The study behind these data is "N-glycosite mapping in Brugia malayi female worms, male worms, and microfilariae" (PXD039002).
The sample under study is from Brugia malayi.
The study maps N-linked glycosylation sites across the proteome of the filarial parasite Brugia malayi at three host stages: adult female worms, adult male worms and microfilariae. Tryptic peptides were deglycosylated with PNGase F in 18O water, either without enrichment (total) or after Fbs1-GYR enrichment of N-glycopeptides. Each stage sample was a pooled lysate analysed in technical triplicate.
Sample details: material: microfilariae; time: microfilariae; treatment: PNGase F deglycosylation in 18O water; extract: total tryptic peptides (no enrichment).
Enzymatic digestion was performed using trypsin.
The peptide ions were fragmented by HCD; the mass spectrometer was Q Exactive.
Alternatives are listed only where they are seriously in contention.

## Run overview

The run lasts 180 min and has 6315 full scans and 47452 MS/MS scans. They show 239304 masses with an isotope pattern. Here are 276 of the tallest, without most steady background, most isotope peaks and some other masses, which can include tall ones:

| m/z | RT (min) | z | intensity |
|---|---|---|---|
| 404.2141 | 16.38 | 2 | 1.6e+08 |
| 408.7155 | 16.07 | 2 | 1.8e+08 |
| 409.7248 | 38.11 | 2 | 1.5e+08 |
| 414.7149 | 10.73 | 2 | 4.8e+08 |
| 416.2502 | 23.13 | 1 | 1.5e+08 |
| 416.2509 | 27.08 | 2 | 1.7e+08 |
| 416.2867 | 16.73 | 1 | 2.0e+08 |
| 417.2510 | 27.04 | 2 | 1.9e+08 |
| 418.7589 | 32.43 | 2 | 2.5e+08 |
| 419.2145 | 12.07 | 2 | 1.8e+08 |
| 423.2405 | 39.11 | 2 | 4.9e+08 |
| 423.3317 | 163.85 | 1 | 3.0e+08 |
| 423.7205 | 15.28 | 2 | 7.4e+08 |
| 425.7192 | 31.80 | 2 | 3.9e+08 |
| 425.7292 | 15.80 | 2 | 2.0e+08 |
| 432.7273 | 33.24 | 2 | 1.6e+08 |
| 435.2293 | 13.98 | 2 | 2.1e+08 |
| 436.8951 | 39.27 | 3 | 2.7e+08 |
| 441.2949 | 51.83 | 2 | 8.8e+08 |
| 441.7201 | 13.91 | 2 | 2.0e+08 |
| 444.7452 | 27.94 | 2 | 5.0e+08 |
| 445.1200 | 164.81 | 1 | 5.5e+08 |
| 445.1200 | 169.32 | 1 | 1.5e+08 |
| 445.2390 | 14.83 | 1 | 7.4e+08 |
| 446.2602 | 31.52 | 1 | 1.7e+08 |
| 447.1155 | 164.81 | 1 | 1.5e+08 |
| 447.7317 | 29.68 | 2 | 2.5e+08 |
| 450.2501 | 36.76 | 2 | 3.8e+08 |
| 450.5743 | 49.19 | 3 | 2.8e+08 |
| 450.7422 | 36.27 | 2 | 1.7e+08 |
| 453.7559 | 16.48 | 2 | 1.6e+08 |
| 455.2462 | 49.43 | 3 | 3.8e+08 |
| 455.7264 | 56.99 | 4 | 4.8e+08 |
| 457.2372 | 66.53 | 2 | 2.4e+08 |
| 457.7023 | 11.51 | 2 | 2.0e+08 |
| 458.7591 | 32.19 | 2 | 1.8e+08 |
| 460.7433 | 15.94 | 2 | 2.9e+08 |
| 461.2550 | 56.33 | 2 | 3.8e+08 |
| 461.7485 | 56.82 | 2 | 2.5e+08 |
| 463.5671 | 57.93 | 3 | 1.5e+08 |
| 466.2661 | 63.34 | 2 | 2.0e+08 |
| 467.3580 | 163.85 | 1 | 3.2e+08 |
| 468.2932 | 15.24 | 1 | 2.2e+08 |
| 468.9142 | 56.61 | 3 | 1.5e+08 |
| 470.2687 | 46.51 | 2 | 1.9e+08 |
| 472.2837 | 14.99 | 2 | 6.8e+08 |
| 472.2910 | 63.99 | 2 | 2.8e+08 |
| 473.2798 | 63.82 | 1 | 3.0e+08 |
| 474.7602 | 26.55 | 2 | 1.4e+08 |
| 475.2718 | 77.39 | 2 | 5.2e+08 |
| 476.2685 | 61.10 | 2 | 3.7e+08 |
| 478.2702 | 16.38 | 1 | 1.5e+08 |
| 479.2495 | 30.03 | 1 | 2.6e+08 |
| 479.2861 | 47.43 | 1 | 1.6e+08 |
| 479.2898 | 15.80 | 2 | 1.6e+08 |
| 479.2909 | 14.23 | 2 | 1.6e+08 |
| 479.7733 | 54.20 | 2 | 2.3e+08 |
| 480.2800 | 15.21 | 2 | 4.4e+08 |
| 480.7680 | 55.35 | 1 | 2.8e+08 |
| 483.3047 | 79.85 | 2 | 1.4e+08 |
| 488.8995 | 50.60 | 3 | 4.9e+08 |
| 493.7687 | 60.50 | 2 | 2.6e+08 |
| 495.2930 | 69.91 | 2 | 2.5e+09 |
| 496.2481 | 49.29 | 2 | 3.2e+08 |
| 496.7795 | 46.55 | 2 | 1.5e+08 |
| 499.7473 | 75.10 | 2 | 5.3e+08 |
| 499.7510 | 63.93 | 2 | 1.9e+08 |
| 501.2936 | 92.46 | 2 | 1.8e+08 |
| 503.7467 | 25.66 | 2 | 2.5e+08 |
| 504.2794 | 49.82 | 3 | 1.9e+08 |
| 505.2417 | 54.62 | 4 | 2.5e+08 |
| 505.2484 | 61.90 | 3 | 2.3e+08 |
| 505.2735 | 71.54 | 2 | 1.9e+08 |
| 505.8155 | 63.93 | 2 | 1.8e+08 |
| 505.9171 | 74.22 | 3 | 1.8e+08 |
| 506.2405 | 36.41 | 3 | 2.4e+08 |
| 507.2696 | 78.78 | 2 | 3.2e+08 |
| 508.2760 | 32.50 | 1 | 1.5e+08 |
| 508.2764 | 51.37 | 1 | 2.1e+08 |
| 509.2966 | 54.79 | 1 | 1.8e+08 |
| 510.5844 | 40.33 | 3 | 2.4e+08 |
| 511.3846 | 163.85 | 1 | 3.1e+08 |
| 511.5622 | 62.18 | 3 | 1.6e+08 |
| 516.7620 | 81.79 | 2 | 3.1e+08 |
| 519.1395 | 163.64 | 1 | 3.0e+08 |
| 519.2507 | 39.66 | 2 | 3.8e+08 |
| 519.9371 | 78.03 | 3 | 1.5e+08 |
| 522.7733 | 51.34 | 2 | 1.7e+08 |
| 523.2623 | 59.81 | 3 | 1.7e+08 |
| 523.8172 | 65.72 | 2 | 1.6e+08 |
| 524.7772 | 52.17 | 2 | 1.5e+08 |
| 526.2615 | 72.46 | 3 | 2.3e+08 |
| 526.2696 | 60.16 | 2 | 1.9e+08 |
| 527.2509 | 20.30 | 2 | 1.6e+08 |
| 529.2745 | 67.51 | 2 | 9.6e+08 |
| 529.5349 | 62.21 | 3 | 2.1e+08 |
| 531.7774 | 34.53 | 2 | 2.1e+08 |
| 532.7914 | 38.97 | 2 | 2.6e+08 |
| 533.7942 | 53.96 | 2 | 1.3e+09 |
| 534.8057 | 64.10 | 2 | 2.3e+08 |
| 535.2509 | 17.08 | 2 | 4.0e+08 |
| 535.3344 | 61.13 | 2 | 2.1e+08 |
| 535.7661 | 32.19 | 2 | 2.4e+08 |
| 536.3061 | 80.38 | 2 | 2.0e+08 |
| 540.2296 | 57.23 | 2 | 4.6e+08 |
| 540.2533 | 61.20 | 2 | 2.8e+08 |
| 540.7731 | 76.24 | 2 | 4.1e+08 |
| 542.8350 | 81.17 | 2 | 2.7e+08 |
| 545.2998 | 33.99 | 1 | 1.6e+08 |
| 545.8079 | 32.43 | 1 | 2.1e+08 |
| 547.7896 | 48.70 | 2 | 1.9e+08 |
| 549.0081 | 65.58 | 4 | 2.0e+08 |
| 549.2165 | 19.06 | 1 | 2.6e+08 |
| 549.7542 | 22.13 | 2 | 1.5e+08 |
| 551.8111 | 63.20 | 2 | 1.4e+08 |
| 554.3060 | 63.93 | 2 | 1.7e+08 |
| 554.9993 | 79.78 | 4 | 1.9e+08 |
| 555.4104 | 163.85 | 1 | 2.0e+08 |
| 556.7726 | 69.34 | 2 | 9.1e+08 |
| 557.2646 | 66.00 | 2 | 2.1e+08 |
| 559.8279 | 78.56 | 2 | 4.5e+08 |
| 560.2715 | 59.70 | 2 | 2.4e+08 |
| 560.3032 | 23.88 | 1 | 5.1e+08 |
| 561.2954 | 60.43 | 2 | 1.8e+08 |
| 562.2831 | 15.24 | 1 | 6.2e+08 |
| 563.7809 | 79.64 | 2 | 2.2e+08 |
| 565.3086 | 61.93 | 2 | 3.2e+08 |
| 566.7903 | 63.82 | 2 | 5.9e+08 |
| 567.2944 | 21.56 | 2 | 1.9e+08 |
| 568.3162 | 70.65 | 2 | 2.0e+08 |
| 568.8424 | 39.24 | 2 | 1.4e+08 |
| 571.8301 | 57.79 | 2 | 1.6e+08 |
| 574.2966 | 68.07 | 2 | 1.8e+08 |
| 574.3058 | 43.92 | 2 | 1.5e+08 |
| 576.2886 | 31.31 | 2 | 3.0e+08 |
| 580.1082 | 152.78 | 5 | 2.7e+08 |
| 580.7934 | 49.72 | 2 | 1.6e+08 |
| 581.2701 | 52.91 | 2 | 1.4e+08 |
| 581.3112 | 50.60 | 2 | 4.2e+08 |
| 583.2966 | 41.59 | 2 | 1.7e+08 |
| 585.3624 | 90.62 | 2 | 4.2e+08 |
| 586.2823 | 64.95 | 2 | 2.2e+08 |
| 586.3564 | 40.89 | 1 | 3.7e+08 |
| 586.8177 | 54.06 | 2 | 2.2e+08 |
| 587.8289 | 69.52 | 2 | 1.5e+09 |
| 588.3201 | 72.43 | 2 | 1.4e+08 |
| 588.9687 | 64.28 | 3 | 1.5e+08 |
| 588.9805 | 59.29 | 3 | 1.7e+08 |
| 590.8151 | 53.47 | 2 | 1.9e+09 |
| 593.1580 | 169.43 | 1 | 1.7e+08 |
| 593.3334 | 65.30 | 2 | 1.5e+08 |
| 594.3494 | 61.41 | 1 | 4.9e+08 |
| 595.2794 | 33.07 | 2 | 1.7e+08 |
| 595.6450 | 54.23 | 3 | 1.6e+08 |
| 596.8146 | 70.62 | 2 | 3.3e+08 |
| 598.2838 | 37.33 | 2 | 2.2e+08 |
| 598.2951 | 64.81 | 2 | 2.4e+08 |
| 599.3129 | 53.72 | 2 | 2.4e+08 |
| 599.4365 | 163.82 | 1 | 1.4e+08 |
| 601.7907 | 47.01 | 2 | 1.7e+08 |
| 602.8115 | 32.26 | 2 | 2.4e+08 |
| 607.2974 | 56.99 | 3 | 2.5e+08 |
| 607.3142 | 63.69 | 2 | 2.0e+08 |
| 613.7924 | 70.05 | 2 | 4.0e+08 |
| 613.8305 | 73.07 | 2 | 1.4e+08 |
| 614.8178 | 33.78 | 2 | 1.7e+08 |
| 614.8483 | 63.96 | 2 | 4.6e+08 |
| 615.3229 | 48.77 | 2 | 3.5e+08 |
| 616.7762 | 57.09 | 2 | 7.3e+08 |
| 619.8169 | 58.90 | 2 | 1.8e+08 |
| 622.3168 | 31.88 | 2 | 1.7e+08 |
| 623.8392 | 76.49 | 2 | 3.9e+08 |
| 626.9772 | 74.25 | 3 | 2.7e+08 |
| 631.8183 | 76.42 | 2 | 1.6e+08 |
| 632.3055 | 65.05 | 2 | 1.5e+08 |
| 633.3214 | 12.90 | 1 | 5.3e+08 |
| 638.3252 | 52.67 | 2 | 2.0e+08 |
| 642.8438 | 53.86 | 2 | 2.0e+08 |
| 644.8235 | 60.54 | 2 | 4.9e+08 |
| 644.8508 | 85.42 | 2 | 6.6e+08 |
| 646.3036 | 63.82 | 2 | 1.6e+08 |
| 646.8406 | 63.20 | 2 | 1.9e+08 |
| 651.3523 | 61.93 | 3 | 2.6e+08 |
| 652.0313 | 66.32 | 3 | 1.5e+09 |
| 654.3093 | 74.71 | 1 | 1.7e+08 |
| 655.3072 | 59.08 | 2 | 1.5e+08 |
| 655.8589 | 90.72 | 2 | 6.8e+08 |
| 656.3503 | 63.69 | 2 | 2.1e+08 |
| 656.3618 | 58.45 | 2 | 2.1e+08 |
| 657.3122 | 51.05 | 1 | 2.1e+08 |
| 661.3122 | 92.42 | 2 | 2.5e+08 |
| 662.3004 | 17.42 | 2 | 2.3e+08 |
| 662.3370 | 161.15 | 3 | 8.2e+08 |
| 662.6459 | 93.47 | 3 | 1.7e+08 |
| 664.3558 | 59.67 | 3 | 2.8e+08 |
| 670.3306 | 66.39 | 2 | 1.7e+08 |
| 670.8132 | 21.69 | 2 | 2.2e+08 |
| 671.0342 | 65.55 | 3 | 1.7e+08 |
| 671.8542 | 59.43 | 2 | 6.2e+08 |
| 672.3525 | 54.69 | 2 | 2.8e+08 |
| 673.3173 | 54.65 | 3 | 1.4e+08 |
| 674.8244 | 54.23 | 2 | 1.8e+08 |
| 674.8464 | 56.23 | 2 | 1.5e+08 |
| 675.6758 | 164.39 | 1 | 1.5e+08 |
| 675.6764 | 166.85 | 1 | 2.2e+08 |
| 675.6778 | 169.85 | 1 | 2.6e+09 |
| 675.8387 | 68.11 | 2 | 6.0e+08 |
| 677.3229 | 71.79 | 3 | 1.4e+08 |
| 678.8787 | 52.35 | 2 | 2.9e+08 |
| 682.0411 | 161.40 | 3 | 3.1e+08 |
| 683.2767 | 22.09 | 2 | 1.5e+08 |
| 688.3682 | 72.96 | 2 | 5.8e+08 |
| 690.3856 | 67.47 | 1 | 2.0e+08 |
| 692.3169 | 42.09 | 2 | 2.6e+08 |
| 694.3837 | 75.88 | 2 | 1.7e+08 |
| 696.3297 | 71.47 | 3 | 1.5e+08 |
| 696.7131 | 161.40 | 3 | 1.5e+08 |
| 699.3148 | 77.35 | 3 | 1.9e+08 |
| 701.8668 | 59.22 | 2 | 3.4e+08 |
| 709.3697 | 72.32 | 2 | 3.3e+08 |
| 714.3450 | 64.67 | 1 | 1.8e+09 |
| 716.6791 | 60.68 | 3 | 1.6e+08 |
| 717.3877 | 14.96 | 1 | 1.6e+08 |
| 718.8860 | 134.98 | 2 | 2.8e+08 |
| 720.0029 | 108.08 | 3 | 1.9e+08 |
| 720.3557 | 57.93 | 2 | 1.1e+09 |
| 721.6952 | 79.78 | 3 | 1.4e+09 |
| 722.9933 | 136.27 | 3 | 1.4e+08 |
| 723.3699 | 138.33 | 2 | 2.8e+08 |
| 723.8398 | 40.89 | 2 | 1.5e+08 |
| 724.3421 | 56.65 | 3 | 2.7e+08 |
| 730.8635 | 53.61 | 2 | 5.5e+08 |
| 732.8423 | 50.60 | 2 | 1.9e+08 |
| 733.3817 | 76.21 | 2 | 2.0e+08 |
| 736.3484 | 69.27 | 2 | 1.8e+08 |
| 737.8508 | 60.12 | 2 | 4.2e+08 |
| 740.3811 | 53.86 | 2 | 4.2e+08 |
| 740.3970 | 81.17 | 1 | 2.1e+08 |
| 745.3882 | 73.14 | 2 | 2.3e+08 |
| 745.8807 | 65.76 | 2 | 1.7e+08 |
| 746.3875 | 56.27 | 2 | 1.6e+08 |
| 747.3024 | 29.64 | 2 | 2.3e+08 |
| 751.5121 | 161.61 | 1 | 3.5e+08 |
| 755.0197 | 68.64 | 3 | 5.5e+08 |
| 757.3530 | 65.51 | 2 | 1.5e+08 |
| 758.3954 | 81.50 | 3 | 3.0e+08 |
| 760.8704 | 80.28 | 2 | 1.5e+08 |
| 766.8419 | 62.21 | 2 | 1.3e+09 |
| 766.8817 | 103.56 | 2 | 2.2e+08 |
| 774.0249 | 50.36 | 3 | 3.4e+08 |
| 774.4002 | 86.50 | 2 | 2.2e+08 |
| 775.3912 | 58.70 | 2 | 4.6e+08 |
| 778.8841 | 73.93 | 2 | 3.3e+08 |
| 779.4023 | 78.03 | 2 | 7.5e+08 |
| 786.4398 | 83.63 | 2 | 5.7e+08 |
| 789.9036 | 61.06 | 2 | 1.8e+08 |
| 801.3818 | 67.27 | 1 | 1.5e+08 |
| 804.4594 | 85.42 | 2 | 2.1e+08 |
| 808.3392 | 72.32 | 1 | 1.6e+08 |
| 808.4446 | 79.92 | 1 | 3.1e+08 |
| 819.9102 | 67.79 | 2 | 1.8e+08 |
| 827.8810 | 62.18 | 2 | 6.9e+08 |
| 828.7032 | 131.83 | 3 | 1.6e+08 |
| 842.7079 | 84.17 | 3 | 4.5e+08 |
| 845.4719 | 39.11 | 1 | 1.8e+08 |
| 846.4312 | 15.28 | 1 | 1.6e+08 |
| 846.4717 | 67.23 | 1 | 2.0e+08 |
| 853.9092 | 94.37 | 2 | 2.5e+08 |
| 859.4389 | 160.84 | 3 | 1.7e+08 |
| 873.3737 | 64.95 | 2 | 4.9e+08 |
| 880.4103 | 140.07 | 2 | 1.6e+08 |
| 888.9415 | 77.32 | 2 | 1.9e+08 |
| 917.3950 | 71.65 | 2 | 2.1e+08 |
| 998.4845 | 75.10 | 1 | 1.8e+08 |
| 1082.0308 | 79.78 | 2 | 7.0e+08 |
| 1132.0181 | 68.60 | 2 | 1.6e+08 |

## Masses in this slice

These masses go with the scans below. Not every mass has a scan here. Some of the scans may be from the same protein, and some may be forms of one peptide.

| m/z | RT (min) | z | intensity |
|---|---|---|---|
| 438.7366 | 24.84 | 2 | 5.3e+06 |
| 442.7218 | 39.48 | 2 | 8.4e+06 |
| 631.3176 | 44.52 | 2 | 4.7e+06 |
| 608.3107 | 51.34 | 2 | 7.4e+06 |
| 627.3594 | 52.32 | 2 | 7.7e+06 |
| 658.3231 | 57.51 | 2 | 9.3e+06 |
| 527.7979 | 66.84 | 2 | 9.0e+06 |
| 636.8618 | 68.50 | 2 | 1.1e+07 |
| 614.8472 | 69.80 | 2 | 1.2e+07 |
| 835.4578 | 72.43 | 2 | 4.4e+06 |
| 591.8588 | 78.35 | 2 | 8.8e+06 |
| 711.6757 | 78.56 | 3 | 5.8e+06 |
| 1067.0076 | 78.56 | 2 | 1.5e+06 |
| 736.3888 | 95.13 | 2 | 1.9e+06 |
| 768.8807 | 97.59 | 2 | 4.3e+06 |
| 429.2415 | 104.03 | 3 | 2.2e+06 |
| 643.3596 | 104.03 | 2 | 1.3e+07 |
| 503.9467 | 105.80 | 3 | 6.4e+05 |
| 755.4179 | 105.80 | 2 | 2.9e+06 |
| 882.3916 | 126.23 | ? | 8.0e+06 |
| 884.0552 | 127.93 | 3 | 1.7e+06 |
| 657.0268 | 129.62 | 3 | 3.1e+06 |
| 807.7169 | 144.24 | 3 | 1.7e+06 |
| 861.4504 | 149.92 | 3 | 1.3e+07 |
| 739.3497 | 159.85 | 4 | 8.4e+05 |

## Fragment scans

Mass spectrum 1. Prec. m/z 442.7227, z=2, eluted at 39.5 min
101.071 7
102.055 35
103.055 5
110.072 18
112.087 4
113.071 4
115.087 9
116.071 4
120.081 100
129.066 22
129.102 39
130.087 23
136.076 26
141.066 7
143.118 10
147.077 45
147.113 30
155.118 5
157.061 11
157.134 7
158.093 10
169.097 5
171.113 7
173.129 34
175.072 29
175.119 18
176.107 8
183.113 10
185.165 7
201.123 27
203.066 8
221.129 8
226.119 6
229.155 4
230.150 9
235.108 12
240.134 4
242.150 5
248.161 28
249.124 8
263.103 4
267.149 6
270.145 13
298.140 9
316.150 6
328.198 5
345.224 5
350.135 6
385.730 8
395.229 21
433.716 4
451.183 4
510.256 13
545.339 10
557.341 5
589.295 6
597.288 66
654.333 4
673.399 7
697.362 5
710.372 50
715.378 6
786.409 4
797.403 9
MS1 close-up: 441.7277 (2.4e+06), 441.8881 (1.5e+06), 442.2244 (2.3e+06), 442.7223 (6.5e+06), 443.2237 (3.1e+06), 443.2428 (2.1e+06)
Top hit: SSLSDFTK - confident, 99%
Protein: alpha-glucosidase (bma-atgp-1.3, A0A0H5S3T1)
Annotation:
147.113,y1
248.161,y2
395.229,y3
510.256,y4
597.288,y5
710.372,y6
797.403,y7
175.072,b2
129.102,y1-H2O
130.087,y1-NH3
230.150,y2-H2O
157.061,b2-H2O
270.145,b3-H2O
147.077,a2
433.716,precursor-H2O++
173.129,int. SL-CO
183.113,int. SL-H2O
201.123,int. SL
203.066,int. SD
221.129,int. FT-CO
235.108,int. DF-CO
249.124,int. FT
263.103,int. DF
298.140,int. LSD-H2O
316.150,int. LSD
350.135,int. SDF
451.183,int. SDFT
120.081,immonium F

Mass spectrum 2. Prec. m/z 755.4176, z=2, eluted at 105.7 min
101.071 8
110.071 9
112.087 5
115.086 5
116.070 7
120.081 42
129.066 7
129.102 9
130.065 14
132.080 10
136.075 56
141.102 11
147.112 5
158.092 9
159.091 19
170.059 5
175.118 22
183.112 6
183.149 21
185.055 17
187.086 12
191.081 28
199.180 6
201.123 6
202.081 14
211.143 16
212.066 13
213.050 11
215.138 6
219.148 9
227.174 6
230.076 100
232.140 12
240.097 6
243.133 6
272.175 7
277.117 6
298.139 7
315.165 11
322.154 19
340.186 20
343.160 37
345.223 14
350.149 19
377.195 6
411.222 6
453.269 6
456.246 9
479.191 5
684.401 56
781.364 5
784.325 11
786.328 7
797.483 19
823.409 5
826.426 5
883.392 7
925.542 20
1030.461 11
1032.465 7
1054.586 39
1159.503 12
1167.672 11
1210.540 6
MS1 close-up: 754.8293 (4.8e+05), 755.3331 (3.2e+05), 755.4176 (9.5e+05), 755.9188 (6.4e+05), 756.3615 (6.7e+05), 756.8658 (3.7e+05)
Top hit: DNLIEQLPLEIGR - confident, 99%
Protein: PDZ domain-containing protein (A0A8L7T339)
Annotation:
175.118,y1
232.140,y2
345.223,y3
684.401,y6
797.483,y7
925.542,y8
1054.586,y9
1167.672,y10
230.076,b2
343.160,b3
456.246,b4
826.426,b7
158.092,y1-NH3
212.066,b2-H2O
213.050,b2-NH3
202.081,a2
315.165,a3
183.149,int. LP-CO
199.180,int. LI-CO
211.143,int. LP
215.138,int. IE-CO
227.174,int. LI
243.133,int. IE
340.186,int. PLE
453.269,int. LPLE
101.071,immonium Q
112.087,immonium R-NH3
Likely interfering peptide: YWEFVYEDAMR/2 at m/z 754.83, with b2 350.149, y3 377.195, b3 479.191, y6 784.325, y7 883.392, y8 1030.461, y9 1159.503

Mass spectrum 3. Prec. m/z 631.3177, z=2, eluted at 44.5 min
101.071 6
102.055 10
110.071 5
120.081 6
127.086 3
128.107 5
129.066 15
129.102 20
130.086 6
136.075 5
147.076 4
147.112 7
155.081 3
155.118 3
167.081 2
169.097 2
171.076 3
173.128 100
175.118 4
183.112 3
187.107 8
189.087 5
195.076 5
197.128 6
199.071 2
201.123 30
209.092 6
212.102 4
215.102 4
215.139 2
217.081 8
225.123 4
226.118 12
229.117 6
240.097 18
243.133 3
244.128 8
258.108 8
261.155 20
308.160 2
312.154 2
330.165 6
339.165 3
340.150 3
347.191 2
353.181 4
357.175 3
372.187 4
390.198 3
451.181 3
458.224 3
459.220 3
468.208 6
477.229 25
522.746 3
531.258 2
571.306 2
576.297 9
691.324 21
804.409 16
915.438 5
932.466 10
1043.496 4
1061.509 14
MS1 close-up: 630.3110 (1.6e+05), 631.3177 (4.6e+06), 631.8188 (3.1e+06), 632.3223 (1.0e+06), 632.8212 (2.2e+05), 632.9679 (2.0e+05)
Top hit: SLEQLDVSENK - confident, 99%
Protein: PDZ domain-containing protein (A0A8L7T339)
Annotation:
147.112,y1
261.155,y2
390.198,y3
477.229,y4
576.297,y5
691.324,y6
804.409,y7
932.466,y8
1061.509,y9
531.258,y9++
201.123,b2
330.165,b3
458.224,b4
571.306,b5
129.102,y1-H2O
130.086,y1-NH3
244.128,y2-NH3
372.187,y3-H2O
459.220,y4-H2O
915.438,y8-NH3
1043.496,y9-H2O
522.746,y9-NH3++
183.112,b2-H2O
312.154,b3-H2O
173.128,a2
169.097,int. VS-H2O
187.107,int. VS
189.087,int. SE-CO
199.071,int. SE-H2O
215.102,int. DV
215.139,int. LE-CO
217.081,int. SE
225.123,int. LE-H2O
229.117,int. LD
240.097,int. EQ-H2O
243.133,int. LE
258.108,int. EQ
357.175,int. QLD
101.071,immonium Q
102.055,immonium E

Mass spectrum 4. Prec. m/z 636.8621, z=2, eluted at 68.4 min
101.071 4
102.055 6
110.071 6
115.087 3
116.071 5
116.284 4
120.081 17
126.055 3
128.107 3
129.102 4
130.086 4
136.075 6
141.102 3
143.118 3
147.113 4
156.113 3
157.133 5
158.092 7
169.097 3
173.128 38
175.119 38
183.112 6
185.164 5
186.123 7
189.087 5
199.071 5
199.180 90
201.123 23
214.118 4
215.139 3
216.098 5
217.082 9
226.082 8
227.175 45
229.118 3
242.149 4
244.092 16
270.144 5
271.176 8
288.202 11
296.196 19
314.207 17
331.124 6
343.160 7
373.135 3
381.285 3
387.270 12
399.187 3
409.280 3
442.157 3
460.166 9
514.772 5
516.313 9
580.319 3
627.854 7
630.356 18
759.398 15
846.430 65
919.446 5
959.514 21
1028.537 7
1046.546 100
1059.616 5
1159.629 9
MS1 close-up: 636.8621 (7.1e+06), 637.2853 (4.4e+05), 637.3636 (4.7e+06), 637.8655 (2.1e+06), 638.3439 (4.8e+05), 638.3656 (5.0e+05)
Top hit: ILSLSENEVIR - confident, 99%
Protein: PDZ domain-containing protein (A0A8L7T339)
Annotation:
175.119,y1
288.202,y2
387.270,y3
516.313,y4
630.356,y5
759.398,y6
846.430,y7
959.514,y8
1046.546,y9
1159.629,y10
580.319,y10++
227.175,b2
314.207,b3
158.092,y1-NH3
271.176,y2-NH3
1028.537,y9-H2O
514.772,y9-H2O++
296.196,b3-H2O
409.280,b4-H2O
199.180,a2
627.854,precursor-H2O++
173.128,int. LS-CO
183.112,int. LS-H2O
189.087,int. SE-CO
199.071,int. SE-H2O
201.123,int. LS
216.098,int. EN-CO
217.082,int. SE
226.082,int. EN-H2O
229.118,int. EV
244.092,int. EN
331.124,int. SEN
343.160,int. NEV
373.135,int. ENE
460.166,int. SENE
102.055,immonium E

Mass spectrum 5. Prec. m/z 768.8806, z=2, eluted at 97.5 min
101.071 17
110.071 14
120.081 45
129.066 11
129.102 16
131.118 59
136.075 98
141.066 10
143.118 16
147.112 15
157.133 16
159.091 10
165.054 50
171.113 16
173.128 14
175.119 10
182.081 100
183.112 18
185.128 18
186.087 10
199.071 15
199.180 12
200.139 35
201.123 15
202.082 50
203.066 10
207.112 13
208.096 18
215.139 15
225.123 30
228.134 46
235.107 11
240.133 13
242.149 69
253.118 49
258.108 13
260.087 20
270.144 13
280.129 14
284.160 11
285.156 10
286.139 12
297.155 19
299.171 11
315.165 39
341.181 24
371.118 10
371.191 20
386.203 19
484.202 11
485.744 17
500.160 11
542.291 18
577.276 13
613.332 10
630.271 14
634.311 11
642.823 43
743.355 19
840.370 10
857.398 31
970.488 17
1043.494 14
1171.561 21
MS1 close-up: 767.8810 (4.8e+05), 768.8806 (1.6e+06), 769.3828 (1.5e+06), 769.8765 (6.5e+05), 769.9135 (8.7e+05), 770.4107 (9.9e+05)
Top hit: LQESDGLNLSNLAY - confident, 99%
Protein: alpha-glucosidase (bma-atgp-1.3, A0A0H5S3T1)
Annotation:
182.081,y1
253.118,y2
242.149,b2
371.191,b3
630.271,b6
743.355,b7
857.398,b8
970.488,b9
1171.561,b11
235.107,y2-H2O
225.123,b2-NH3
840.370,b8-NH3
260.087,int. SDG
285.156,int. GLN
286.139,int. DGL
297.155,int. NLS-H2O
299.171,int. NLA
315.165,int. NLS
386.203,int. SNLA
101.071,immonium Q
136.075,immonium Y

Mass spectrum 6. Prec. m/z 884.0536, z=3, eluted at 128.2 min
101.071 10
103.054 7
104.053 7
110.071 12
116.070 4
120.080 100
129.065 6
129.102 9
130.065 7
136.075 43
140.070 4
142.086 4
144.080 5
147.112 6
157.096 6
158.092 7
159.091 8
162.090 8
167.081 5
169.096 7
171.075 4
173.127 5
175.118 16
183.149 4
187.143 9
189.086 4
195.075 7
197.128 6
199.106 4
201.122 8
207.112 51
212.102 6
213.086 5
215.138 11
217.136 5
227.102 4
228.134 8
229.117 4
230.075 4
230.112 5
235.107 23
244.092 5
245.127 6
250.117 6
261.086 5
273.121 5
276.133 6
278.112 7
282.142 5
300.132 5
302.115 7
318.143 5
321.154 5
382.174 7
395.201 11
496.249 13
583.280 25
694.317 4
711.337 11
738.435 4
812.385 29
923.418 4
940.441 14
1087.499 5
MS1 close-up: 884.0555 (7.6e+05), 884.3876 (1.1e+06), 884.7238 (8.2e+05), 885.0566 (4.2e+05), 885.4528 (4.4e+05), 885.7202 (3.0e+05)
Top hit: SFFSTMLNYNEDNFQTQSTGYR - fairly confident, 90%
Protein: alpha-glucosidase (bma-atgp-1.3, A0A0H5S3T1)
Annotation:
175.118,y1
395.201,y3
496.249,y4
583.280,y5
711.337,y6
812.385,y7
940.441,y8
235.107,b2
382.174,b3
158.092,y1-NH3
321.154,y2-NH3
694.317,y6-NH3
923.418,y8-NH3
207.112,a2
171.075,int. ST-H2O
189.086,int. ST
212.102,int. QT-H2O
228.134,int. LN
230.075,int. DN
230.112,int. QT
244.092,int. NE
250.117,int. NY-CO
276.133,int. FQ
278.112,int. NY
101.071,immonium Q
104.053,immonium M
120.080,immonium F
136.075,immonium Y

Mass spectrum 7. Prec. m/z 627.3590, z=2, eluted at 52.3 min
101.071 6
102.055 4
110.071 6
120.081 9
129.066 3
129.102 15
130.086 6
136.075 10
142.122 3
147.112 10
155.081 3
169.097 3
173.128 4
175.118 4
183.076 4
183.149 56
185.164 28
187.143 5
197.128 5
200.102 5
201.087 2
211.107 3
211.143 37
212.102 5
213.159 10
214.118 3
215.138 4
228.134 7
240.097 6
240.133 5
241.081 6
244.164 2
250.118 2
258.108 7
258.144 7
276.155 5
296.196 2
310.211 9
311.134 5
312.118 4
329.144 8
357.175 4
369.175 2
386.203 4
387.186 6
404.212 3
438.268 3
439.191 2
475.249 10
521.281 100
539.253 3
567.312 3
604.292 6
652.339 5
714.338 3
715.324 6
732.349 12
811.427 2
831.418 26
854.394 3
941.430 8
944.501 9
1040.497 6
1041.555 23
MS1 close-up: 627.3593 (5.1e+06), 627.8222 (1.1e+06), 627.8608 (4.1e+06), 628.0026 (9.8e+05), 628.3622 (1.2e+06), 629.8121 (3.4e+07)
Top hit: LVPLVQEAQEK - confident, 99%
Protein: Ubiquitin carboxyl-terminal hydrolase (bma-ubh-4, A0A0K0J4C4)
Annotation:
147.112,y1
276.155,y2
404.212,y3
475.249,y4
604.292,y5
732.349,y6
831.418,y7
944.501,y8
1041.555,y9
521.281,y9++
213.159,b2
310.211,b3
129.102,y1-H2O
130.086,y1-NH3
258.144,y2-H2O
386.203,y3-H2O
387.186,y3-NH3
714.338,y6-H2O
715.324,y6-NH3
185.164,a2
183.076,int. EA-H2O
183.149,int. PL-CO
197.128,int. VP
200.102,int. AQ
201.087,int. EA
211.143,int. PL
228.134,int. VQ
240.097,int. QE-H2O
258.108,int. QE
311.134,int. QEA-H2O
329.144,int. QEA
357.175,int. VQE
438.268,int. PLVQ
567.312,int. PLVQE
101.071,immonium Q
102.055,immonium E

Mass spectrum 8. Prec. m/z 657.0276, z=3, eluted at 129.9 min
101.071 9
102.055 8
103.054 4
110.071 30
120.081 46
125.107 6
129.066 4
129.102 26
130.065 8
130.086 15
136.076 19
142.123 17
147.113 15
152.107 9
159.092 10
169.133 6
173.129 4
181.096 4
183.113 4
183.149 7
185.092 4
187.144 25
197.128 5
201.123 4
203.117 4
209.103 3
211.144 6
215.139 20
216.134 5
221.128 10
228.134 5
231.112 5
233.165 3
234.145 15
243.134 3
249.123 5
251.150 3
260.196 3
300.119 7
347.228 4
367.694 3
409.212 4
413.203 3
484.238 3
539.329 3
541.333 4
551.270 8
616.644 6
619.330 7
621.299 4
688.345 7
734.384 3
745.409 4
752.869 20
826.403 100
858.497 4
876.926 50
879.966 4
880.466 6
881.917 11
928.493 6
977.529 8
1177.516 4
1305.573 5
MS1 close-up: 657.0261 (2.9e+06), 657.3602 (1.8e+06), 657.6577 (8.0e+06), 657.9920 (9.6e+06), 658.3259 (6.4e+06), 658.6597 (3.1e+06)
Top hit: LPSDIAHLTYLEELNLK - confident, 99%
Protein: PDZ domain-containing protein (A0A8L7T339)
Annotation:
147.113,y1
260.196,y2
745.409,y6
858.497,y7
879.966,y15++
928.493,y16++
619.330,y16+++
211.144,b2
413.203,b4
734.384,b7
367.694,b7++
129.102,y1-H2O
130.086,y1-NH3
183.149,a2
102.055,immonium E
110.071,immonium H
136.076,immonium Y
880.466,y15++ M+1

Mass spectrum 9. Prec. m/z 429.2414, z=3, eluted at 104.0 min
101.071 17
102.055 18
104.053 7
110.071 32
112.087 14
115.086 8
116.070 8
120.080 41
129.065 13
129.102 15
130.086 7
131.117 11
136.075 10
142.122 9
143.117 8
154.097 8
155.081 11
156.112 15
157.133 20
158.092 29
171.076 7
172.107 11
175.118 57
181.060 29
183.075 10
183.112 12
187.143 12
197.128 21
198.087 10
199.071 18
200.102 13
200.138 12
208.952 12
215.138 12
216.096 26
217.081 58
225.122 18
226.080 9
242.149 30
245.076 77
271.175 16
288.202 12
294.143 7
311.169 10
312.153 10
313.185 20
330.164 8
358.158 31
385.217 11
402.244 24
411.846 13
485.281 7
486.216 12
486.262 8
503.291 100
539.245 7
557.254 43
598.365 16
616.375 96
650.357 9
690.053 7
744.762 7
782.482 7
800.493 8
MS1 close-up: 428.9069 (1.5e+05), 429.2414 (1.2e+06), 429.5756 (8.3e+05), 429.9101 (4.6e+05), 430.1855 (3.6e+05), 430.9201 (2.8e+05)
Top hit: DEIQAILTNLR - confident, 99%
Protein: 60S ribosomal protein L36 (bma-rpl-36, A1BQ66)
Annotation:
175.118,y1
288.202,y2
402.244,y3
503.291,y4
616.375,y5
800.493,y7
245.076,b2
358.158,b3
486.216,b4
557.254,b5
158.092,y1-NH3
271.175,y2-NH3
385.217,y3-NH3
485.281,y4-H2O
486.262,y4-NH3
598.365,y5-H2O
782.482,y7-H2O
539.245,b5-H2O
217.081,a2
330.164,a3
172.107,int. QA-CO
187.143,int. LT-CO
197.128,int. LT-H2O
198.087,int. TN-H2O
200.102,int. QA
215.138,int. LT
216.096,int. TN
242.149,int. IQ
313.185,int. IQA
101.071,immonium Q
102.055,immonium E
112.087,immonium R-NH3

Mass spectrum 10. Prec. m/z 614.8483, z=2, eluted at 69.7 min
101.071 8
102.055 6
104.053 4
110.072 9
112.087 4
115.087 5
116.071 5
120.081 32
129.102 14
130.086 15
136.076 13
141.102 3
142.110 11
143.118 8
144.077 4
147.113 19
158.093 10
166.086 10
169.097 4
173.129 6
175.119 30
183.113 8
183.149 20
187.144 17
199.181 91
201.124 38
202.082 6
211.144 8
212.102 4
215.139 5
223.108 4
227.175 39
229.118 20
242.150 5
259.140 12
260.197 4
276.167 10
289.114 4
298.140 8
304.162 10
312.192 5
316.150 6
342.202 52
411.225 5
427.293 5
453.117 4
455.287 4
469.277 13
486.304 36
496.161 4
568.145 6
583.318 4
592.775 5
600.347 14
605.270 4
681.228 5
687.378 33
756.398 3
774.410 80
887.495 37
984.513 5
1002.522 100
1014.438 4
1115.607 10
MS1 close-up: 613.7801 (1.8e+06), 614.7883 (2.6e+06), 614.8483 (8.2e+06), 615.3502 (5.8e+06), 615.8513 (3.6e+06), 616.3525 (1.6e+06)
Top hit: ILDLSSNPITR - confident, 99%
Protein: PDZ domain-containing protein (A0A8L7T339)
Annotation:
175.119,y1
276.167,y2
486.304,y4
600.347,y5
687.378,y6
774.410,y7
887.495,y8
1002.522,y9
1115.607,y10
227.175,b2
342.202,b3
455.287,b4
158.093,y1-NH3
259.140,y2-NH3
469.277,y4-NH3
583.318,y5-NH3
756.398,y7-H2O
984.513,y9-H2O
199.181,a2
427.293,a4
173.129,int. LS-CO
183.113,int. LS-H2O
183.149,int. PI-CO
187.144,int. IT-CO
201.124,int. LS
202.082,int. SN
211.144,int. PI
212.102,int. NP
215.139,int. IT
229.118,int. LD
289.114,int. SSN
298.140,int. DLS-H2O
312.192,int. PIT
316.150,int. DLS
112.087,immonium R-NH3

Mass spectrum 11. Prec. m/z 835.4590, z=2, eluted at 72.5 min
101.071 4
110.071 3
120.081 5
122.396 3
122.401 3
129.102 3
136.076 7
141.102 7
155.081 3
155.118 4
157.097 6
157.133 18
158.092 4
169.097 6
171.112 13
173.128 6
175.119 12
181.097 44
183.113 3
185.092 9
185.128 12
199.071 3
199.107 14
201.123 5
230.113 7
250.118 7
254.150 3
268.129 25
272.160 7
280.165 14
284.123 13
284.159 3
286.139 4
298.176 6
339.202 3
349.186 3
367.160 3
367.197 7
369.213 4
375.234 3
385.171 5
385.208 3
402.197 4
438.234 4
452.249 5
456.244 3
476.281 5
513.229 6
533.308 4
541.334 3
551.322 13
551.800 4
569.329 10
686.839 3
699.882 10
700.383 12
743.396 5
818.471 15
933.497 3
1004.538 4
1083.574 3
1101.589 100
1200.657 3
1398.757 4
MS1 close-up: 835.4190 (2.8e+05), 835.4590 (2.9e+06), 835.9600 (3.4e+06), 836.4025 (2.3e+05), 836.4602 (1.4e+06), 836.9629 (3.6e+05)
Top hit: ALSPTVPADTQITSLR - confident, 99%
Protein: PDZ domain-containing protein (A0A8L7T339)
Annotation:
175.119,y1
375.234,y3
476.281,y4
818.471,y7
933.497,y8
1004.538,y9
1101.589,y10
1200.657,y11
1398.757,y13
699.882,y13++
743.396,y14++
185.128,b2
272.160,b3
369.213,b4
569.329,b6
158.092,y1-NH3
1083.574,y10-H2O
254.150,b3-H2O
452.249,b5-H2O
551.322,b6-H2O
157.133,a2
541.334,a6
141.102,int. PA-CO
157.097,int. SP-CO
169.097,int. PA
171.112,int. PT-CO
173.128,int. LS-CO
181.097,int. PT-H2O
183.113,int. LS-H2O
185.092,int. SP
199.107,int. PT
201.123,int. LS
230.113,int. TQ
268.129,int. SPT-H2O
280.165,int. LSP-H2O
284.123,int. PAD
286.139,int. SPT
298.176,int. LSP
385.171,int. PADT
385.208,int. SPTV
513.229,int. PADTQ
101.071,immonium Q
700.383,y13++ M+1

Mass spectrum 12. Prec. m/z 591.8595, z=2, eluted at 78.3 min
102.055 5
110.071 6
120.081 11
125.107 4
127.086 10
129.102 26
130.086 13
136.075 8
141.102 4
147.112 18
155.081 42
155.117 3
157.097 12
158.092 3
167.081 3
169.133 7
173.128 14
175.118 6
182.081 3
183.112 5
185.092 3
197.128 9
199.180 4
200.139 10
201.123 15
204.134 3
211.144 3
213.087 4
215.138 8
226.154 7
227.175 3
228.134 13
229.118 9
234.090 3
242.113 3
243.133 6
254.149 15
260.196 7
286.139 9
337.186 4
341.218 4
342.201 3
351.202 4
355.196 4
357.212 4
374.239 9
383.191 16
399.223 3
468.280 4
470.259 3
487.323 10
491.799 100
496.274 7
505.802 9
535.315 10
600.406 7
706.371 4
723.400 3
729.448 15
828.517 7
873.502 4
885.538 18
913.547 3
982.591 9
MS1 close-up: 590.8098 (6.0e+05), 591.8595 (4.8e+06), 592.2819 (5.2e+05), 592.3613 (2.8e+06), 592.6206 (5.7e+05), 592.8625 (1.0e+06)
Top hit: LSPGVEILNIK - confident, 99%
Protein: PDZ domain-containing protein (A0A8L7T339)
Annotation:
147.112,y1
260.196,y2
374.239,y3
487.323,y4
600.406,y5
729.448,y6
828.517,y7
885.538,y8
982.591,y9
491.799,y9++
535.315,y10++
201.123,b2
355.196,b4
129.102,y1-H2O
130.086,y1-NH3
357.212,y3-NH3
183.112,b2-H2O
337.186,b4-H2O
173.128,a2
127.086,int. PG-CO
155.081,int. PG
157.097,int. GV
167.081,int. SP-H2O
185.092,int. SP
199.180,int. IL-CO
200.139,int. LN-CO
215.138,int. EI-CO
227.175,int. IL
228.134,int. LN
229.118,int. VE
242.113,int. SPG
243.133,int. EI
254.149,int. PGV
286.139,int. GVE
341.218,int. ILN
342.201,int. VEI
383.191,int. PGVE
399.223,int. GVEI
470.259,int. EILN
496.274,int. PGVEI
102.055,immonium E

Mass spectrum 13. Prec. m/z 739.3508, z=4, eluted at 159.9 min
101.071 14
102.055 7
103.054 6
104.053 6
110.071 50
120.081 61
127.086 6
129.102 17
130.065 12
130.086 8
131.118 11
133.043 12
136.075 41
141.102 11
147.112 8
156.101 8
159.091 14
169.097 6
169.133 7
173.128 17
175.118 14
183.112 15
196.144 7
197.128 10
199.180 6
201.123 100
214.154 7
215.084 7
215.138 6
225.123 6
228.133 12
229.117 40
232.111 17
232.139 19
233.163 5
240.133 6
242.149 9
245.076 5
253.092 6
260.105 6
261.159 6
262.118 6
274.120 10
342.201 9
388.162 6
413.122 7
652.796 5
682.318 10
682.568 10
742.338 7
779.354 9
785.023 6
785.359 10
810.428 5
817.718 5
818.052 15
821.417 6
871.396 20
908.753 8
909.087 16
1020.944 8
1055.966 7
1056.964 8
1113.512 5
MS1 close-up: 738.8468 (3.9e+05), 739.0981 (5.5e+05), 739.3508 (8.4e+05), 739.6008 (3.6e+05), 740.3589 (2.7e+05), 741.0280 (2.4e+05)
Top hit: no confident match

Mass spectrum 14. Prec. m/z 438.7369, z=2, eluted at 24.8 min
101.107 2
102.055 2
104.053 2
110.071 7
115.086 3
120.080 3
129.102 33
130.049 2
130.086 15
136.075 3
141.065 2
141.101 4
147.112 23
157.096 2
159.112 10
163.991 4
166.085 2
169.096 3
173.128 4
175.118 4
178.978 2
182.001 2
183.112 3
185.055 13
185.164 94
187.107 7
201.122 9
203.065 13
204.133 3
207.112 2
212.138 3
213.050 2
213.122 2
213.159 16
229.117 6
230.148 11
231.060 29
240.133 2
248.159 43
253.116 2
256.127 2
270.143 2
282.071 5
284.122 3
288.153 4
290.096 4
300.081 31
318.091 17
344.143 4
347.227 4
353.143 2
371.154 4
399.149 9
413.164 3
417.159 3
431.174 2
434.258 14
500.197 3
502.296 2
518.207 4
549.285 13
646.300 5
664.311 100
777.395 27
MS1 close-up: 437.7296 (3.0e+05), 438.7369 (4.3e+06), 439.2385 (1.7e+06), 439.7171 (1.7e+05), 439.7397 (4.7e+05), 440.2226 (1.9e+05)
Top hit: VIDDSVTK - confident, 99%
Protein: alpha-glucosidase (bma-atgp-1.3, A0A0H5S3T1)
Annotation:
147.112,y1
248.159,y2
347.227,y3
434.258,y4
549.285,y5
664.311,y6
777.395,y7
213.159,b2
129.102,y1-H2O
130.086,y1-NH3
230.148,y2-H2O
646.300,y6-H2O
185.164,a2
159.112,int. SV-CO
169.096,int. SV-H2O
173.128,int. VT-CO
183.112,int. VT-H2O
185.055,int. DS-H2O
187.107,int. SV
201.122,int. VT
203.065,int. DS
229.117,int. ID
231.060,int. DD
270.143,int. SVT-H2O
288.153,int. SVT
300.081,int. DDS-H2O
318.091,int. DDS
344.143,int. IDD
417.159,int. DDSV
431.174,int. IDDS
101.107,immonium K

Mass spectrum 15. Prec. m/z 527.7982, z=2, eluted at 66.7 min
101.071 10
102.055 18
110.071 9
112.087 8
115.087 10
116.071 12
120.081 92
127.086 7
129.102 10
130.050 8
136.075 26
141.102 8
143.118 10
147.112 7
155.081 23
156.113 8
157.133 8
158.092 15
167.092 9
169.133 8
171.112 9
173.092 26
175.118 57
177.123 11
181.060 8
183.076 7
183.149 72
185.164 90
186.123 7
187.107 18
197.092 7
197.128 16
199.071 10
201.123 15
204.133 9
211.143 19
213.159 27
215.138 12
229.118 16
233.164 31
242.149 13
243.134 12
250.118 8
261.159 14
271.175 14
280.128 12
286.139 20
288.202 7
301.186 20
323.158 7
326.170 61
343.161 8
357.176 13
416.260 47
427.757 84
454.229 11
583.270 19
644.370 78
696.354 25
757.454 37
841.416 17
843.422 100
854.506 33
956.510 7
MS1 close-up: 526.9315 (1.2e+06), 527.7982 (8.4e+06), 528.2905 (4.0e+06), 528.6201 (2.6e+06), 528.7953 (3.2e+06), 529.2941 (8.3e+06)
Top hit: EAPLDLGAIR - confident, 99%
Protein: Ubiquitin carboxyl-terminal hydrolase (bma-ubh-4, A0A0K0J4C4)
Annotation:
175.118,y1
288.202,y2
416.260,y4
644.370,y6
757.454,y7
854.506,y8
427.757,y8++
696.354,b7
158.092,y1-NH3
271.175,y2-NH3
183.076,b2-H2O
280.128,b3-H2O
102.055,a1
173.092,a2
242.149,int. LGA
286.139,int. DLG
326.170,int. PLD
357.176,int. DLGA
112.087,immonium R-NH3

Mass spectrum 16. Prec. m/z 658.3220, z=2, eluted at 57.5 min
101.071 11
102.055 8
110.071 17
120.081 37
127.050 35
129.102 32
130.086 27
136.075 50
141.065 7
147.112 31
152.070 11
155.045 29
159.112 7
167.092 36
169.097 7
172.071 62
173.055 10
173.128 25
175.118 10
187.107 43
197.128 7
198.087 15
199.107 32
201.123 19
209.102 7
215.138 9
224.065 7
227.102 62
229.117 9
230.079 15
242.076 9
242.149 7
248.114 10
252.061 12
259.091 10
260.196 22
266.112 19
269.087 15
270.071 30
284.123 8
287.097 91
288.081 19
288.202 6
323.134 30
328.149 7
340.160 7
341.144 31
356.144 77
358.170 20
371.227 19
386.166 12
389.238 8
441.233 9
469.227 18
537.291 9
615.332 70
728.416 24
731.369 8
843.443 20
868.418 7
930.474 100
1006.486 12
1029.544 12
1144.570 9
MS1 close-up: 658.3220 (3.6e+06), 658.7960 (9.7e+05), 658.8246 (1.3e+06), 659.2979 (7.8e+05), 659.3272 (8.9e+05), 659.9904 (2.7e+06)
Top hit: GNDVSDLPEEIK - confident, 99%
Protein: PDZ domain-containing protein (A0A8L7T339)
Annotation:
147.112,y1
260.196,y2
389.238,y3
615.332,y5
728.416,y6
843.443,y7
930.474,y8
1029.544,y9
1144.570,y10
172.071,b2
287.097,b3
386.166,b4
129.102,y1-H2O
130.086,y1-NH3
371.227,y3-H2O
155.045,b2-NH3
269.087,b3-H2O
270.071,b3-NH3
358.170,a4
159.112,int. VS-CO
169.097,int. VS-H2O
187.107,int. VS
199.107,int. PE-CO
201.123,int. DL-CO
227.102,int. PE
229.117,int. DL
259.091,int. EE
356.144,int. PEE
469.227,int. LPEE
102.055,immonium E

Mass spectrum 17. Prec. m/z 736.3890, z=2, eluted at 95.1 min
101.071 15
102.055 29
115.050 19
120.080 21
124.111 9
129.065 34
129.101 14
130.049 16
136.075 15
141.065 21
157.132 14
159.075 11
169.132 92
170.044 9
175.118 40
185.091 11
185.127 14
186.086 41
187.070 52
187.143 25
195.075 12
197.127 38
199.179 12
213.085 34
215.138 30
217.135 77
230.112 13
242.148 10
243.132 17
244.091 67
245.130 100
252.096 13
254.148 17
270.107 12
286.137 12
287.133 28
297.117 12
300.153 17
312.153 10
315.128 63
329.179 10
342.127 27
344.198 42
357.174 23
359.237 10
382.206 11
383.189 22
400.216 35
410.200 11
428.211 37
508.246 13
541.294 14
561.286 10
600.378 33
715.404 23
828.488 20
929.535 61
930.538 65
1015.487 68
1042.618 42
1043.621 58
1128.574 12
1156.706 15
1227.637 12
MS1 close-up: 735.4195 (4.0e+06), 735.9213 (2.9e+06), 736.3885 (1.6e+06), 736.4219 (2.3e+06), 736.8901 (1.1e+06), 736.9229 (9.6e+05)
Top hit: LMVLPDEIGDLEK - fairly confident, 90%
Protein: PDZ domain-containing protein (A0A8L7T339)
Annotation:
561.286,y5
1015.487,y9
508.246,y9++
1128.574,y10
1227.637,y11
245.130,b2
344.198,b3
129.101,y1-H2O
217.135,a2
102.055,immonium E

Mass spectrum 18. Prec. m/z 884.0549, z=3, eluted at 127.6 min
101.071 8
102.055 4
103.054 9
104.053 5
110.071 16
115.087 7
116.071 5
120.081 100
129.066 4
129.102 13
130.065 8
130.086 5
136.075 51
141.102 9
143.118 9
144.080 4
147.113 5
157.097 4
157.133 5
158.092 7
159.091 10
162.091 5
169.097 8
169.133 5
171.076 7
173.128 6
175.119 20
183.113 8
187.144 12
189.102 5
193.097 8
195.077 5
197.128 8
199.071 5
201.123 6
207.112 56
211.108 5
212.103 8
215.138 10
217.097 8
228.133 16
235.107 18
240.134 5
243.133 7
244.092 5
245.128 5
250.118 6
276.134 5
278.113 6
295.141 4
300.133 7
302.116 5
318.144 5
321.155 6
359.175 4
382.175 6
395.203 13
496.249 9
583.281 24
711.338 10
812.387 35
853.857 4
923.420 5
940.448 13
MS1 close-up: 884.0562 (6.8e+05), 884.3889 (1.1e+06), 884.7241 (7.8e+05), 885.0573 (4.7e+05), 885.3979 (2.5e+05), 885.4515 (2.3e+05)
Same precursor as scan 6. Shared peaks include scan 6's b3, y1, y3, y4, y5, y6, y7 and y8.
Top hit: SFFSTMLNYNEDNFQTQSTGYR - fairly confident, 90%
Protein: alpha-glucosidase (bma-atgp-1.3, A0A0H5S3T1)
Annotation:
175.119,y1
395.203,y3
496.249,y4
583.281,y5
711.338,y6
812.387,y7
940.448,y8
235.107,b2
382.175,b3
158.092,y1-NH3
321.155,y2-NH3
923.420,y8-NH3
217.097,b2-H2O
207.112,a2
228.133,int. LN
244.092,int. NE
250.118,int. NY-CO
276.134,int. FQ
278.113,int. NY
295.141,int. FF
359.175,int. MLN
101.071,immonium Q
102.055,immonium E
104.053,immonium M
120.081,immonium F
136.075,immonium Y

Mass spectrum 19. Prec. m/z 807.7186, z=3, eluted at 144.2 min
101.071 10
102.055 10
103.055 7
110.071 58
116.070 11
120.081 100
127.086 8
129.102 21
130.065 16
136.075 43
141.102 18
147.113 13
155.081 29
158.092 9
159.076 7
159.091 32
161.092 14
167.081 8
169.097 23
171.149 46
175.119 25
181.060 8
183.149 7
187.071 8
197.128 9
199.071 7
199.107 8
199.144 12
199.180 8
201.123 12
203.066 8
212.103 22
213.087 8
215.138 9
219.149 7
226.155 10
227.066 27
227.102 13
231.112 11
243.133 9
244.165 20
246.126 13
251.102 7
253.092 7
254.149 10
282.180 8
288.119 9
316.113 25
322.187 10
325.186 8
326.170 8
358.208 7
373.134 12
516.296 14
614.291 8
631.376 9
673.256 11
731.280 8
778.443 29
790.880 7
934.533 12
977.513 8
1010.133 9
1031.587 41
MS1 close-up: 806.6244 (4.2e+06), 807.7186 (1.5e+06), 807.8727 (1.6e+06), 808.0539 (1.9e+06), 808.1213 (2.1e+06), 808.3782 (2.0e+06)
Top hit: [Acetyl]-SDAGNWC[Carbamidomethyl]LIESDPGVFTELIR - fairly confident, 90%
Protein: Ubiquitin carboxyl-terminal hydrolase (bma-ubh-4, A0A0K0J4C4)
Annotation:
175.119,y1
631.376,y5
778.443,y6
934.533,y8
1031.587,y9
516.296,y9++
316.113,b3
373.134,b4
673.256,b6
158.092,y1-NH3
227.066,b2-H2O
102.055,a1
288.119,a3
254.149,int. PGV
120.081,immonium F
159.091,immonium W

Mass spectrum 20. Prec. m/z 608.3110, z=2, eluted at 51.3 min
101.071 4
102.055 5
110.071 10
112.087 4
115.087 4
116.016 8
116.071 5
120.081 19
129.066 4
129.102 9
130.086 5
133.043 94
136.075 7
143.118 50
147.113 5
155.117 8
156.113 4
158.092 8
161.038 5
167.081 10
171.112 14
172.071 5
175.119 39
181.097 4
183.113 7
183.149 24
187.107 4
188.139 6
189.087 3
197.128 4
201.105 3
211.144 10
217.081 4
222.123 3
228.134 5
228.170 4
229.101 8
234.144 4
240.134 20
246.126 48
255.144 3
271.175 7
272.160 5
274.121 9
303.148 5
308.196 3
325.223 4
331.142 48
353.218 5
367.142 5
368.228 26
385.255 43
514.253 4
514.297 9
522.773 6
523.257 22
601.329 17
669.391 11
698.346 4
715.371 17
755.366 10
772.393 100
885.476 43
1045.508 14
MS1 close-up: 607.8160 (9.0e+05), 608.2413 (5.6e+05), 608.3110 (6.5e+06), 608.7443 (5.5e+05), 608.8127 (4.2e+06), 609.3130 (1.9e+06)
Top hit: GLC[Carbamidomethyl]LGNSEPIR - confident, 99%
Protein: Ubiquitin carboxyl-terminal hydrolase (bma-ubh-4, A0A0K0J4C4)
Annotation:
175.119,y1
385.255,y3
514.297,y4
601.329,y5
715.371,y6
772.393,y7
885.476,y8
1045.508,y9
523.257,y9++
171.112,b2
331.142,b3
158.092,y1-NH3
271.175,y2-NH3
368.228,y3-NH3
698.346,y6-NH3
755.366,y7-NH3
514.253,y9-H2O++
143.118,a2
303.148,a3
172.071,int. GN
183.149,int. PI-CO
189.087,int. SE-CO
211.144,int. PI
217.081,int. SE
246.126,int. LC[Carbamidomethyl]-CO
274.121,int. LC[Carbamidomethyl]
102.055,immonium E
112.087,immonium R-NH3
133.043,immonium C(cam)

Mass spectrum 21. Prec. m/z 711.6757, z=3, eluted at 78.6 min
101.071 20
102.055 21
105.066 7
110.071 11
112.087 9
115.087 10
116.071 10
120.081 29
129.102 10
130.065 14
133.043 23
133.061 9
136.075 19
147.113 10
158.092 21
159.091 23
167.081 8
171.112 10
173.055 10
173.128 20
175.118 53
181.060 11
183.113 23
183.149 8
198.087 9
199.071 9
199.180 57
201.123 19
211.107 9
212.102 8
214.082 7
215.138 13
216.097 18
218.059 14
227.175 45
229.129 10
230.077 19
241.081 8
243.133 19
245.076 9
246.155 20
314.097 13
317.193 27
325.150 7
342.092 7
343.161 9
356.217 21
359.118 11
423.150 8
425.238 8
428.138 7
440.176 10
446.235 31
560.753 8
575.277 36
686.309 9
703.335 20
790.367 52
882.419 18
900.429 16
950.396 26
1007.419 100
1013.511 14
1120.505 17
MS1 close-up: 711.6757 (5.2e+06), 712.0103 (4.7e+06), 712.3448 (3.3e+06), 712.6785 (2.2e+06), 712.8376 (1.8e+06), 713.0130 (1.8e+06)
Top hit: ILEVNDESLLGC[Carbamidomethyl]SQEEAAR - confident, 99%
Protein: PDZ domain-containing protein (A0A8L7T339)
Annotation:
175.118,y1
246.155,y2
317.193,y3
446.235,y4
575.277,y5
703.335,y6
790.367,y7
950.396,y8
1007.419,y9
1120.505,y10
560.753,y10++
227.175,b2
356.217,b3
900.429,b8
1013.511,b9
158.092,y1-NH3
229.129,y2-NH3
686.309,y6-NH3
882.419,b8-H2O
199.180,a2
171.112,int. LG
173.128,int. SL-CO
183.113,int. SL-H2O
198.087,int. SQ-H2O
201.123,int. SL
215.138,int. LE-CO
216.097,int. SQ
218.059,int. GC[Carbamidomethyl]
230.077,int. ND
243.133,int. LE
245.076,int. DE
325.150,int. EVN-H2O
343.161,int. EVN
359.118,int. NDE
101.071,immonium Q
102.055,immonium E
112.087,immonium R-NH3
133.043,immonium C(cam)

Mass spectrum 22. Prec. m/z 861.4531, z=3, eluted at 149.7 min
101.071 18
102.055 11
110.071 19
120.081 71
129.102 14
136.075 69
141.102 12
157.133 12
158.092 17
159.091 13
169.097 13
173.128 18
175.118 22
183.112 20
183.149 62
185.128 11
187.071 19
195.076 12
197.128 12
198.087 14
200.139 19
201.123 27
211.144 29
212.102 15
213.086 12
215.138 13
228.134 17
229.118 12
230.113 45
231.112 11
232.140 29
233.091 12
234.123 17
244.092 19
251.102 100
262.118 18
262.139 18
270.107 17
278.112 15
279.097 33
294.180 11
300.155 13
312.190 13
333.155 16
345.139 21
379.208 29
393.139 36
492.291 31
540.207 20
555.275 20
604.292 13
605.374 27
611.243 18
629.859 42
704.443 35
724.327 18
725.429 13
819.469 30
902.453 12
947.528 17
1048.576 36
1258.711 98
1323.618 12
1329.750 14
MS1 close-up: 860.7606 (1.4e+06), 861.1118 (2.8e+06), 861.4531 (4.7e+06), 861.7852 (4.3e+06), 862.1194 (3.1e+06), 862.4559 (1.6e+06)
Top hit: DYNFALGETQLAPLTQDVILFGR selected as M+1 - confident, 99%
Protein: alpha-glucosidase (bma-atgp-1.3, A0A0H5S3T1)
Annotation:
175.118,y1
232.140,y2
379.208,y3
492.291,y4
605.374,y5
704.443,y6
819.469,y7
947.528,y8
1048.576,y9
1258.711,y11
629.859,y11++
1329.750,y12
279.097,b2
393.139,b3
540.207,b4
611.243,b5
724.327,b6
1323.618,b12
158.092,y1-NH3
251.102,a2
141.102,int. AP-CO
157.133,int. AL-CO
169.097,int. AP
183.149,int. PL-CO
185.128,int. AL
187.071,int. GE
197.128,int. LT-H2O
211.144,int. PL
212.102,int. TQ-H2O
215.138,int. LT
230.113,int. TQ
234.123,int. NF-CO
244.092,int. QD
262.118,int. NF
278.112,int. YN
294.180,int. PLT-H2O
300.155,int. LGE
312.190,int. PLT
333.155,int. NFA
345.139,int. TQD
555.275,int. PLTQD
101.071,immonium Q
102.055,immonium E
120.081,immonium F
136.075,immonium Y

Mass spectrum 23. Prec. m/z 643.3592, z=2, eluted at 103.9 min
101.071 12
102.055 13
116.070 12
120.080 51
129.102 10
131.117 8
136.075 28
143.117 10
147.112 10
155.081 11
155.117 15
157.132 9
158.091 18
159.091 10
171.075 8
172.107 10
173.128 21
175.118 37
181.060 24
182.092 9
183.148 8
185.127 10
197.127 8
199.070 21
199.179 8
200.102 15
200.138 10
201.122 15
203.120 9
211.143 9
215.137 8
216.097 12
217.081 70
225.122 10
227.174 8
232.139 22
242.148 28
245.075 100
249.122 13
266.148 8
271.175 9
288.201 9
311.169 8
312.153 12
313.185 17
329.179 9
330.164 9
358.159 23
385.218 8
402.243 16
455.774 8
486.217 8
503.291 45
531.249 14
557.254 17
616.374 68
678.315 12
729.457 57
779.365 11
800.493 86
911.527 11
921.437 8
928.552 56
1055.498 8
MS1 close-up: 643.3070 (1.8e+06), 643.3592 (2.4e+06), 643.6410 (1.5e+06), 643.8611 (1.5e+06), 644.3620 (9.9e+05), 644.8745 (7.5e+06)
Same neutral mass as scan 9, at another charge and at about the same time. Shared peaks include that scan's b4, b5, y1, y2, y3, y4, y5 and y7.
Top hit: DEIQAILTNLR - confident, 99%
Protein: 60S ribosomal protein L36 (bma-rpl-36, A1BQ66)
Annotation:
175.118,y1
288.201,y2
402.243,y3
503.291,y4
616.374,y5
729.457,y6
800.493,y7
928.552,y8
245.075,b2
358.159,b3
486.217,b4
557.254,b5
158.091,y1-NH3
271.175,y2-NH3
385.218,y3-NH3
911.527,y8-NH3
455.774,y8-H2O++
217.081,a2
330.164,a3
157.132,int. AI-CO
172.107,int. QA-CO
185.127,int. AI
197.127,int. LT-H2O
199.179,int. IL-CO
200.102,int. QA
215.137,int. LT
216.097,int. TN
227.174,int. IL
242.148,int. IQ
311.169,int. LTN-H2O
313.185,int. IQA
329.179,int. LTN
101.071,immonium Q
102.055,immonium E

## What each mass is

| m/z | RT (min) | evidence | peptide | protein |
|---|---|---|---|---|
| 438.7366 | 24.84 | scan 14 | VIDDSVTK | bma-atgp-1.3 |
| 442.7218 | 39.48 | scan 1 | SSLSDFTK | bma-atgp-1.3 |
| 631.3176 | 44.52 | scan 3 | SLEQLDVSENK | PDZ domain-containing protein (A0A8L7T339) |
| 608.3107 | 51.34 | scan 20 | GLC[Carbamidomethyl]LGNSEPIR | bma-ubh-4 |
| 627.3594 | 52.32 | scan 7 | LVPLVQEAQEK | bma-ubh-4 |
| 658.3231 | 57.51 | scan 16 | GNDVSDLPEEIK | PDZ domain-containing protein (A0A8L7T339) |
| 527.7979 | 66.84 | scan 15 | EAPLDLGAIR | bma-ubh-4 |
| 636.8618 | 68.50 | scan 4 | ILSLSENEVIR | PDZ domain-containing protein (A0A8L7T339) |
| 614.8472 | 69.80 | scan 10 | ILDLSSNPITR | PDZ domain-containing protein (A0A8L7T339) |
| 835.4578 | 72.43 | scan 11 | ALSPTVPADTQITSLR | PDZ domain-containing protein (A0A8L7T339) |
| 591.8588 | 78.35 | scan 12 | LSPGVEILNIK | PDZ domain-containing protein (A0A8L7T339) |
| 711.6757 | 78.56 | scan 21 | ILEVNDESLLGC[Carbamidomethyl]SQEEAAR | PDZ domain-containing protein (A0A8L7T339) |
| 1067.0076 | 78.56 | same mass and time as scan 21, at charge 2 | ILEVNDESLLGC[Carbamidomethyl]SQEEAAR | PDZ domain-containing protein (A0A8L7T339) |
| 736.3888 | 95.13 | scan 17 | LMVLPDEIGDLEK | PDZ domain-containing protein (A0A8L7T339) |
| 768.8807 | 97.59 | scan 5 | LQESDGLNLSNLAY | bma-atgp-1.3 |
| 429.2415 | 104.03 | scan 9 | DEIQAILTNLR | bma-rpl-36 |
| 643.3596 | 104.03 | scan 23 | DEIQAILTNLR | bma-rpl-36 |
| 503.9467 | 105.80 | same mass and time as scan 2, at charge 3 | DNLIEQLPLEIGR | PDZ domain-containing protein (A0A8L7T339) |
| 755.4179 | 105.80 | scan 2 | DNLIEQLPLEIGR | PDZ domain-containing protein (A0A8L7T339) |
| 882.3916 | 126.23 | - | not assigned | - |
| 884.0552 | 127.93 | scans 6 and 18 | SFFSTMLNYNEDNFQTQSTGYR | bma-atgp-1.3 |
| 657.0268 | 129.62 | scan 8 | LPSDIAHLTYLEELNLK | PDZ domain-containing protein (A0A8L7T339) |
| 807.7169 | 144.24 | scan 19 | [Acetyl]-SDAGNWC[Carbamidomethyl]LIESDPGVFTELIR | bma-ubh-4 |
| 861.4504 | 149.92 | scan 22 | DYNFALGETQLAPLTQDVILFGR selected as M+1 | bma-atgp-1.3 |
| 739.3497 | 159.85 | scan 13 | not assigned | - |

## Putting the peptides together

- Scans 1, 5, 6, 14, 18 and 22: 5 peptides of alpha-glucosidase (bma-atgp-1.3, A0A0H5S3T1). These scans cover residues 352-381, 489-510 and 526-548 of its 626 residues.
- Scans 2, 3, 4, 8, 10, 11, 12, 16, 17 and 21: 10 peptides of PDZ domain-containing protein (A0A8L7T339). These scans cover residues 64-103, 110-120, 222-245, 345-357, 518-533, 562-572 and 978-996 of its 1435 residues.
- Scans 7, 15, 19 and 20: 4 peptides of Ubiquitin carboxyl-terminal hydrolase (bma-ubh-4, A0A0K0J4C4). These scans cover residues 2-22, 125-135, 180-189 and 295-305 of its 322 residues.